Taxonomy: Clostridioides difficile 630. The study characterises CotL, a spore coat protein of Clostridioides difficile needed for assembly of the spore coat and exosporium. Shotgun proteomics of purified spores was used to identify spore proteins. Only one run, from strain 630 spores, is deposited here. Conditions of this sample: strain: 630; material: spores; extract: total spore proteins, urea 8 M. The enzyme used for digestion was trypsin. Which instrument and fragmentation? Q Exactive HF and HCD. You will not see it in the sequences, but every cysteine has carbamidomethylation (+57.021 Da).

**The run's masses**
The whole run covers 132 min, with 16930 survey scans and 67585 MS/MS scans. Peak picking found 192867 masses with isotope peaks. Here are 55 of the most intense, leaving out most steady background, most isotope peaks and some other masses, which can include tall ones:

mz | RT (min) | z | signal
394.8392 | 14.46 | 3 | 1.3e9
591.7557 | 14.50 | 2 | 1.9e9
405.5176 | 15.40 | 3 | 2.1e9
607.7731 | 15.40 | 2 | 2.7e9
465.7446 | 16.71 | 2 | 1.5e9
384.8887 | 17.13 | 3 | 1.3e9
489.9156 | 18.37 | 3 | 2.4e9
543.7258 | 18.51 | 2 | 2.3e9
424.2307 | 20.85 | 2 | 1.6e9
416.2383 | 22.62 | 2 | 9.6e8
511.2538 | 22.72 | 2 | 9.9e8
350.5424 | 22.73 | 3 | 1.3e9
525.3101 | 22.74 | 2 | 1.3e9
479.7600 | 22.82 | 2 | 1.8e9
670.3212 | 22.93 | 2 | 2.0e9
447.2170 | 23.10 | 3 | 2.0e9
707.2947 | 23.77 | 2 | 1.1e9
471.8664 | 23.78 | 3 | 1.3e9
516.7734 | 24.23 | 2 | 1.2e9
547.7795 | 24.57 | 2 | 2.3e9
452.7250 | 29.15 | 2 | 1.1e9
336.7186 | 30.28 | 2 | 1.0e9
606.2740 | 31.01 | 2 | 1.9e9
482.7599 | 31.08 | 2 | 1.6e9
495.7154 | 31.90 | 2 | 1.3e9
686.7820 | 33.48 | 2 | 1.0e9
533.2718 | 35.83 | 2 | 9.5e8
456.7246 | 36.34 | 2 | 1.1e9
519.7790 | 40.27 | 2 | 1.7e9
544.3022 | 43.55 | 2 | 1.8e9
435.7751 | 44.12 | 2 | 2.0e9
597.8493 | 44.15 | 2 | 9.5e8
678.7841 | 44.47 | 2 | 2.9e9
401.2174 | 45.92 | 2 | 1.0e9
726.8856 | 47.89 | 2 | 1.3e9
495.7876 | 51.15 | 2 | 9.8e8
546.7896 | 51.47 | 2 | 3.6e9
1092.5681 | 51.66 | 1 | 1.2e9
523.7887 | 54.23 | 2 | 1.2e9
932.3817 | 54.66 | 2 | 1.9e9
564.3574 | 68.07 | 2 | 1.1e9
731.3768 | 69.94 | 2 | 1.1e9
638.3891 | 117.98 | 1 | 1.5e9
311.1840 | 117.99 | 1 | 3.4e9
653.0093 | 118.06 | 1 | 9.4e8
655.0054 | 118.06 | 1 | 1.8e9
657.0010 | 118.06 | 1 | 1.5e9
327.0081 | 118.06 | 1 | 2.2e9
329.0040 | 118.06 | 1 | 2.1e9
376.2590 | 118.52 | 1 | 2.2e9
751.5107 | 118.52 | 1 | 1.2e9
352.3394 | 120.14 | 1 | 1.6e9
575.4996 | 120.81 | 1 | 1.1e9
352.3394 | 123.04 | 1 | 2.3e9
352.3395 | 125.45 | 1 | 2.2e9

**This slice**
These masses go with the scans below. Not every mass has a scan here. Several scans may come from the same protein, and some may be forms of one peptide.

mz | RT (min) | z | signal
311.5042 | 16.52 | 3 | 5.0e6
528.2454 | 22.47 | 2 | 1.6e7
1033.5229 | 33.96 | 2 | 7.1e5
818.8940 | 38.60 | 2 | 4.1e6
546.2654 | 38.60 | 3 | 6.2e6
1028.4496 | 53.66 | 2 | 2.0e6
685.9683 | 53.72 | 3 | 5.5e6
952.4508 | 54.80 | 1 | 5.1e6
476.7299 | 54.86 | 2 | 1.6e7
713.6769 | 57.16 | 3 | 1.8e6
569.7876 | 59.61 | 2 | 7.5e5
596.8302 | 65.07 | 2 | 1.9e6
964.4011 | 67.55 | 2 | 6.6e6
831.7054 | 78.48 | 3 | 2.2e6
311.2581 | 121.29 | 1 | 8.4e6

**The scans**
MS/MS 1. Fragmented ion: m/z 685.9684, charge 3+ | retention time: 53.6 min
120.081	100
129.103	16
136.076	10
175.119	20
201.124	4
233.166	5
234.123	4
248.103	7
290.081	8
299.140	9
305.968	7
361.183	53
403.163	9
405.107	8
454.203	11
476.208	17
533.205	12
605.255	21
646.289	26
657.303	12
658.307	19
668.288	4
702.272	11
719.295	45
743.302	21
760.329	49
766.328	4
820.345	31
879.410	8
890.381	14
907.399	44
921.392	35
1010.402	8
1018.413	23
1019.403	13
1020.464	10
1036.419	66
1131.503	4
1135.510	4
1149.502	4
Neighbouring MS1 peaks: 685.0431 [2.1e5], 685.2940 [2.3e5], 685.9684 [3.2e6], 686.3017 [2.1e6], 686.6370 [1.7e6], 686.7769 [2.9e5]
Sequence: KDCEINFLDTTNEDGER
How sure: very high
Competing matches: n/a
From: Uridine kinase (CD630_05570, Q189A1)
Marked peaks: [(120.081, "imm(F)"), (175.119, "y1"), (290.081, "CE internal"), (361.183, "y3"), (403.163, "CEI internal"), (405.107, "DCE internal"), (454.203, "b7^2"), (476.208, "y4"), (533.205, "b4"), (605.255, "y5"), (646.289, "b5"), (702.272, "y6-NH3"), (719.295, "y6"), (743.302, "b6-NH3"), (760.329, "b6"), (820.345, "y7"), (879.410, "a7"), (890.381, "b7-NH3"), (907.399, "b7"), (921.392, "y8"), (1018.413, "y9-H2O"), (1019.403, "y9-NH3"), (1036.419, "y9"), (1131.503, "y10-H2O"), (1135.510, "b9"), (1149.502, "y10")]

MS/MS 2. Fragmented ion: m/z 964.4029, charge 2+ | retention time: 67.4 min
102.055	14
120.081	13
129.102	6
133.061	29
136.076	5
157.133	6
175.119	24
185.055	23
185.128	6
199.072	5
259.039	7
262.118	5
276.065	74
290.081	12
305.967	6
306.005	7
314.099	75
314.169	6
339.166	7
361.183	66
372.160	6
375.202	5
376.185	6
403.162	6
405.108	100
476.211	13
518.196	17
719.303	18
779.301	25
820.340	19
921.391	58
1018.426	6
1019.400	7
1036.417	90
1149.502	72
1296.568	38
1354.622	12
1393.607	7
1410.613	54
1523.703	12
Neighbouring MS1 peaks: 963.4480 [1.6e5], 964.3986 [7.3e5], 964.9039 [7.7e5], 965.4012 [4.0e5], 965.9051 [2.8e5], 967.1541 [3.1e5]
Against scan 1, this peptide measures about 128.09 Da lighter. Shared peaks include scan 1's y1, y3, y4, y6, y7, y8, y9 and y10. Moved by the same mass: scan 1's b4 to 405.108 (b3 here), b5 to 518.196 (b4 here), b7 to 779.301 (b6 here).
Sequence: DCEINFLDTTNEDGER
How sure: very high
Competing matches: n/a
From: Uridine kinase (CD630_05570, Q189A1)
Marked peaks: [(102.055, "imm(E)"), (120.081, "imm(F)"), (175.119, "y1"), (262.118, "NF internal"), (276.065, "b2"), (290.081, "CE internal"), (361.183, "y3"), (375.202, "INF internal"), (376.185, "FLD internal"), (403.162, "CEI internal"), (405.108, "b3"), (476.211, "y4"), (518.196, "b4"), (719.303, "y6"), (779.301, "b6"), (820.340, "y7"), (921.391, "y8"), (1019.400, "y9-NH3"), (1036.417, "y9"), (1149.502, "y10"), (1296.568, "y11"), (1410.613, "y12"), (1523.703, "y13")]

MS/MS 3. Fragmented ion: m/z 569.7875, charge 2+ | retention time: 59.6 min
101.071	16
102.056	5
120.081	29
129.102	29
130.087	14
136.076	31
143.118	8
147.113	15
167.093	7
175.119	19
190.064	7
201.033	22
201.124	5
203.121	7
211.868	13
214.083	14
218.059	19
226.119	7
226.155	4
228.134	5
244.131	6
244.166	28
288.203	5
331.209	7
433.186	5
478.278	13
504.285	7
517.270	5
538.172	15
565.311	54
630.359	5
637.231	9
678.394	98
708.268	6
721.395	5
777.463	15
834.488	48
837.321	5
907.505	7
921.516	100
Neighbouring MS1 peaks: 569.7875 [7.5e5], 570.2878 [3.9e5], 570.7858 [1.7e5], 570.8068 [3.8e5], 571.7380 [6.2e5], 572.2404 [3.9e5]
Sequence: GCSGVLSFGVR
How sure: very high
Competing matches: n/a
From: O-acetylhomoserine sulfhydrylase (metY, Q187D4)
Marked peaks: [(120.081, "imm(F)"), (175.119, "y1"), (190.064, "a2"), (201.124, "LS internal"), (218.059, "b2"), (226.119, "SGV-H2O internal"), (244.131, "SGV internal"), (331.209, "y3"), (478.278, "y4"), (565.311, "y5"), (678.394, "y6"), (777.463, "y7"), (834.488, "y8"), (921.516, "y9")]

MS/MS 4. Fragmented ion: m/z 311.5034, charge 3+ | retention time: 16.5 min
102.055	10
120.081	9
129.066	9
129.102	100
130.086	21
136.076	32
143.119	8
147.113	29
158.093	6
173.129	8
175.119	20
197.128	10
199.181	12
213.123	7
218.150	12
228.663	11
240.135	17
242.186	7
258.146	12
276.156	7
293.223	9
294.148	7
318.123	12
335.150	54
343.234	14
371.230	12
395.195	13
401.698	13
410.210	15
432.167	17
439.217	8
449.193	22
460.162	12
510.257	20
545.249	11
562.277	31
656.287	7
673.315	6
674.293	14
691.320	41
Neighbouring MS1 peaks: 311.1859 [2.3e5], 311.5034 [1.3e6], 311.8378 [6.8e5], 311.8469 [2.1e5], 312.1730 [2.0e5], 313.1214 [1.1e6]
Sequence: LKELNCR
How sure: very high
Competing matches: n/a
From: Uridine kinase (CD630_05570, Q189A1)
Marked peaks: [(102.055, "imm(E)"), (158.093, "y1-NH3"), (175.119, "y1"), (240.135, "KE-H2O internal"), (242.186, "b2"), (258.146, "KE internal"), (318.123, "y2-NH3"), (335.150, "y2"), (343.234, "a3"), (371.230, "b3"), (401.698, "y6-NH3^2"), (410.210, "y6^2"), (432.167, "y3-NH3"), (449.193, "y3"), (545.249, "y4-NH3"), (562.277, "y4"), (673.315, "y5-H2O"), (674.293, "y5-NH3"), (691.320, "y5")]

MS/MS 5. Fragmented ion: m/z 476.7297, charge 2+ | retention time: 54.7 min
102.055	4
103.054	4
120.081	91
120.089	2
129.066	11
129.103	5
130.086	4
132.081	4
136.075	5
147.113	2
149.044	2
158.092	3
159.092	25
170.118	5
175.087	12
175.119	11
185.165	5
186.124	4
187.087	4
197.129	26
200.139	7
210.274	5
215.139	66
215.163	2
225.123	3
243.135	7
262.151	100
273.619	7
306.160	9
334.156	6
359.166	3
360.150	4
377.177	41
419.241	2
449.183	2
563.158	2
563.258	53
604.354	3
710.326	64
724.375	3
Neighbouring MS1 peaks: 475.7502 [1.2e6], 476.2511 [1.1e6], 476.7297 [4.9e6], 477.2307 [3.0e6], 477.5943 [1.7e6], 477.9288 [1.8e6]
Sequence: EIFWDSR
How sure: very high
Competing matches: n/a
From: Uridine kinase (CD630_05570, Q189A1)
Marked peaks: [(102.055, "a1"), (120.081, "imm(F)"), (158.092, "y1-NH3"), (159.092, "imm(W)"), (175.119, "y1"), (215.139, "a2"), (225.123, "b2-H2O"), (243.135, "b2"), (262.151, "y2"), (273.619, "y4-NH3^2"), (306.160, "FW-CO internal"), (334.156, "FW internal"), (359.166, "y3-H2O"), (360.150, "y3-NH3"), (377.177, "y3"), (449.183, "FWD internal"), (563.258, "y4"), (710.326, "y5")]

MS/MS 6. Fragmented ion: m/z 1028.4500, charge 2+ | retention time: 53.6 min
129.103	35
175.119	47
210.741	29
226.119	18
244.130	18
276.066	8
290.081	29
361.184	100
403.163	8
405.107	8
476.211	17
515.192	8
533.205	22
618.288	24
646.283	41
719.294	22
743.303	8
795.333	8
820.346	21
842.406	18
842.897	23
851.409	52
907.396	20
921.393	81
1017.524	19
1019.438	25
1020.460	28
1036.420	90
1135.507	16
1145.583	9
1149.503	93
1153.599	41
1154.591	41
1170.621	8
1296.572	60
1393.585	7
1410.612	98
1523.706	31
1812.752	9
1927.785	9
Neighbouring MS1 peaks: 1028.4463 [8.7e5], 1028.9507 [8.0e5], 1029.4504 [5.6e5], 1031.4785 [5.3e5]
Same neutral mass as scan 1, at another charge and at about the same time. Recurring here: that scan's y1, y3, y4, y6, y7, y8, y9 and y10.
Sequence: KDCEINFLDTTNEDGER
How sure: very high
Competing matches: n/a
From: Uridine kinase (CD630_05570, Q189A1)
Marked peaks: [(175.119, "y1"), (226.119, "b2-H2O"), (244.130, "b2"), (276.066, "DC internal"), (290.081, "CE internal"), (361.184, "y3"), (403.163, "CEI internal"), (405.107, "DCE internal"), (476.211, "y4"), (515.192, "b4-H2O"), (533.205, "b4"), (618.288, "a5"), (646.283, "b5"), (719.294, "y6"), (743.303, "b6-NH3"), (820.346, "y7"), (907.396, "b7"), (921.393, "y8"), (1019.438, "prec-H2O^2"), (1036.420, "y9"), (1135.507, "b9"), (1149.503, "y10"), (1296.572, "y11"), (1393.585, "y12-NH3"), (1410.612, "y12"), (1523.706, "y13"), (1812.752, "y15"), (1927.785, "y16")]

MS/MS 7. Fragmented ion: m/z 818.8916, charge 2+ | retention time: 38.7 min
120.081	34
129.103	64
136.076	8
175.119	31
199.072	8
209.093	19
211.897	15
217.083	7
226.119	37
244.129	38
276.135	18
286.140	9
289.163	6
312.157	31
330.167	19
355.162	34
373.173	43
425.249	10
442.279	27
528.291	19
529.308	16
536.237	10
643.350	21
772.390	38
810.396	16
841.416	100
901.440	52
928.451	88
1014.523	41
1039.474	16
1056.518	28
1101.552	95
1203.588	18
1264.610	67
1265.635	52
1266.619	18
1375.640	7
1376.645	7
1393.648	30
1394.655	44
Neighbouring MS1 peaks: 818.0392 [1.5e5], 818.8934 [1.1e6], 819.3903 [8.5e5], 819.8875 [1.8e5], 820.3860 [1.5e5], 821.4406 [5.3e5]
Sequence: DKEYSLEENSPGIR
How sure: very high
Competing matches: n/a
From: Uridine kinase (CD630_05570, Q189A1)
Marked peaks: [(136.076, "imm(Y)"), (175.119, "y1"), (226.119, "b2-H2O"), (244.129, "b2"), (312.157, "SLE-H2O internal"), (330.167, "SLE internal"), (355.162, "b3-H2O"), (373.173, "b3"), (425.249, "y4-NH3"), (442.279, "y4"), (529.308, "y5"), (536.237, "b4"), (643.350, "y6"), (772.390, "y7"), (810.396, "prec-NH3^2"), (901.440, "y8"), (1014.523, "y9"), (1101.552, "y10"), (1264.610, "y11"), (1375.640, "y12-H2O"), (1376.645, "y12-NH3"), (1393.648, "y12"), (1394.655, "y12 isotope")]

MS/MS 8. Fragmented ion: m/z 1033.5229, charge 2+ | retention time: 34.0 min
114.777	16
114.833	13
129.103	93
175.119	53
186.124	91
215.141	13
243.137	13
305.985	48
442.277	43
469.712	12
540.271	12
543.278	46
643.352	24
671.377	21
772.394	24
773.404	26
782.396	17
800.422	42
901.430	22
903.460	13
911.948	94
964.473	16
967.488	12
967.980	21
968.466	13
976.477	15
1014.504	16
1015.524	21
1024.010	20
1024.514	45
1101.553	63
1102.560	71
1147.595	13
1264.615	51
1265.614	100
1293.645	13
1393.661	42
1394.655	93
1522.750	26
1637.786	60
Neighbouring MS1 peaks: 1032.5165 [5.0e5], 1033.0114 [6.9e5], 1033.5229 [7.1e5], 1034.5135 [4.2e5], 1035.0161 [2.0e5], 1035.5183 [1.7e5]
Sequence: IEGKDKEYSLEENSPGIR with an M+2 precursor
How sure: very high
Competing matches: n/a
From: Uridine kinase (CD630_05570, Q189A1)
Marked peaks: [(175.119, "y1"), (215.141, "a2"), (243.137, "b2"), (442.277, "y4"), (543.278, "b5"), (643.352, "y6"), (671.377, "b6"), (772.394, "y7"), (773.404, "y7 isotope"), (800.422, "b7"), (901.430, "y8"), (1024.010, "prec-NH3^2"), (1024.514, "prec-NH3^2 isotope"), (1101.553, "y10"), (1102.560, "y10 isotope"), (1264.615, "y11"), (1265.614, "y11 isotope"), (1393.661, "y12"), (1394.655, "y12 isotope")]

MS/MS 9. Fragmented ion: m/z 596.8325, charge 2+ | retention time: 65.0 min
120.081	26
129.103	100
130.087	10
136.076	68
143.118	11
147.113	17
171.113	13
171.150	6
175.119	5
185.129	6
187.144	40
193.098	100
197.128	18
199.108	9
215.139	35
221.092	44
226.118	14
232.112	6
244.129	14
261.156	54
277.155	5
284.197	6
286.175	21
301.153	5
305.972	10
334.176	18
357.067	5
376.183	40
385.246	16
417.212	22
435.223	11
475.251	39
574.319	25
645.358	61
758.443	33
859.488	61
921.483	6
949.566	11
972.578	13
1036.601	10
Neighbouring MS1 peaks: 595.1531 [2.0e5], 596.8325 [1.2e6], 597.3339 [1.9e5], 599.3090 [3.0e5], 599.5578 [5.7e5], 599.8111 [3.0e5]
Sequence: GYITLAVVDNK
How sure: very high
Competing matches: n/a
From: Uridine kinase (CD630_05570, Q189A1)
Marked peaks: [(129.103, "y1-H2O"), (130.087, "y1-NH3"), (136.076, "imm(Y)"), (143.118, "AV-CO internal"), (147.113, "y1"), (171.113, "AV internal"), (185.129, "LA internal"), (187.144, "IT-CO internal"), (193.098, "a2"), (197.128, "IT-H2O internal"), (215.139, "IT internal"), (221.092, "b2"), (244.129, "y2-NH3"), (261.156, "y2"), (277.155, "YI internal"), (284.197, "LAV internal"), (286.175, "TLA internal"), (334.176, "b3"), (376.183, "y3"), (385.246, "TLAV internal"), (417.212, "b4-H2O"), (435.223, "b4"), (475.251, "y4"), (574.319, "y5"), (645.358, "y6"), (758.443, "y7"), (859.488, "y8"), (972.578, "y9")]

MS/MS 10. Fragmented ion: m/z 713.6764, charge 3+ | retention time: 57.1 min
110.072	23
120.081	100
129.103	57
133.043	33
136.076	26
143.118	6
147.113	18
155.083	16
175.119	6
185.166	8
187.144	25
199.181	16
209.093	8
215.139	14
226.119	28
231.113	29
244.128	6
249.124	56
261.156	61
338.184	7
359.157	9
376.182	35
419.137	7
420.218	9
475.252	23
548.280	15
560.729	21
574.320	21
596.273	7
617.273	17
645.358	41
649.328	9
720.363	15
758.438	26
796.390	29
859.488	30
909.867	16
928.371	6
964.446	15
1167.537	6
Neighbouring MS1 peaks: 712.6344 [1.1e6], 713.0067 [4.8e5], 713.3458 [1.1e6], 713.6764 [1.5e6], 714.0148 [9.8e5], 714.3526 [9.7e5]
Sequence: EFCDEHKGYITLAVVDNK with an M+1 precursor
How sure: high
Competing matches: n/a
From: Uridine kinase (CD630_05570, Q189A1)
Marked peaks: [(110.072, "imm(H)"), (120.081, "imm(F)"), (129.103, "y1-H2O"), (133.043, "imm(C(cam))"), (136.076, "imm(Y)"), (147.113, "y1"), (187.144, "IT-CO internal"), (215.139, "IT internal"), (244.128, "y2-NH3"), (249.124, "a2"), (261.156, "y2"), (359.157, "y3-NH3"), (376.182, "y3"), (419.137, "b3-H2O"), (475.252, "y4"), (574.320, "y5"), (645.358, "y6"), (758.438, "y7"), (859.488, "y8"), (928.371, "b7-H2O")]

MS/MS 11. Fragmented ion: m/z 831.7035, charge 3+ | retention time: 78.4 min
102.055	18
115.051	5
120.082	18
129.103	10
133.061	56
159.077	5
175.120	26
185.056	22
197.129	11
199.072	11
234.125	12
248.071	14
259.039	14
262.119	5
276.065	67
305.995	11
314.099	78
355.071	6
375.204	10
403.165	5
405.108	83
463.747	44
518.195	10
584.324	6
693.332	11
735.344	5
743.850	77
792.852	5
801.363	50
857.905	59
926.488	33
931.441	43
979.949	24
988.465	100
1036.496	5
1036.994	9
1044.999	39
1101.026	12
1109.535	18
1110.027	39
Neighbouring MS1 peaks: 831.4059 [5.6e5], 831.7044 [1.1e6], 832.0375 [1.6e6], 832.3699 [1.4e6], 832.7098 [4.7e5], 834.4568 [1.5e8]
Relative to scan 2, this peptide measures about 565.30 Da heavier. Shared peaks include that scan's b2, b3, b4 and y1. Shifted by that mass: scan 2's y3 to 926.488 (y7 here).
Sequence: DCEINFLDTTNEDGERVYFR
How sure: very high
Competing matches: n/a
From: Uridine kinase (CD630_05570, Q189A1)
Marked peaks: [(102.055, "imm(E)"), (120.082, "imm(F)"), (175.120, "y1"), (234.125, "NF-CO internal"), (248.071, "a2"), (262.119, "NF internal"), (276.065, "b2"), (375.204, "INF internal"), (403.165, "CEI internal"), (405.108, "b3"), (463.747, "y7^2"), (518.195, "b4"), (584.324, "y4"), (693.332, "y11^2"), (735.344, "y12-NH3^2"), (743.850, "y12^2"), (792.852, "y13-NH3^2"), (801.363, "y13^2"), (857.905, "y14^2"), (926.488, "y7"), (931.441, "y15^2"), (979.949, "y16-NH3^2"), (988.465, "y16^2"), (1036.496, "y17-NH3^2"), (1036.994, "y17-NH3^2 isotope"), (1044.999, "y17^2"), (1101.026, "y18-NH3^2"), (1109.535, "y18^2"), (1110.027, "y18^2 isotope")]

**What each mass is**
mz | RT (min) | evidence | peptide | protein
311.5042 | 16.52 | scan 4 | LKELNCR | Uridine kinase (Q189A1)
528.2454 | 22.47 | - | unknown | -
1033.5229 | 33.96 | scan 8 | IEGKDKEYSLEENSPGIR with an M+2 precursor | Uridine kinase (Q189A1)
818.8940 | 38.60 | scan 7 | DKEYSLEENSPGIR | Uridine kinase (Q189A1)
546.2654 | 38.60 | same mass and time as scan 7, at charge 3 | DKEYSLEENSPGIR | Uridine kinase (Q189A1)
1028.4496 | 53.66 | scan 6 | KDCEINFLDTTNEDGER | Uridine kinase (Q189A1)
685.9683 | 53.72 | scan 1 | KDCEINFLDTTNEDGER | Uridine kinase (Q189A1)
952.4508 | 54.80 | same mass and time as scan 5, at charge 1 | EIFWDSR | Uridine kinase (Q189A1)
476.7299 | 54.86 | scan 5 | EIFWDSR | Uridine kinase (Q189A1)
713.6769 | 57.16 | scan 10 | EFCDEHKGYITLAVVDNK with an M+1 precursor | Uridine kinase (Q189A1)
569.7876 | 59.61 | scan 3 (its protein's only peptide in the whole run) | GCSGVLSFGVR | metY (rests on one peptide)
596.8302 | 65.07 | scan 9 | GYITLAVVDNK | Uridine kinase (Q189A1)
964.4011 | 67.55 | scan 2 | DCEINFLDTTNEDGER | Uridine kinase (Q189A1)
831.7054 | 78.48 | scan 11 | DCEINFLDTTNEDGERVYFR | Uridine kinase (Q189A1)
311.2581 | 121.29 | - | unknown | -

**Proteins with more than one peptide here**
- Scans 1, 2, 4, 5, 6, 7, 8, 9, 10 and 11: 9 peptides of Uridine kinase (CD630_05570, Q189A1). These scans cover residues 8-25, 32-56, 59-79 and 91-97 of its 555 residues.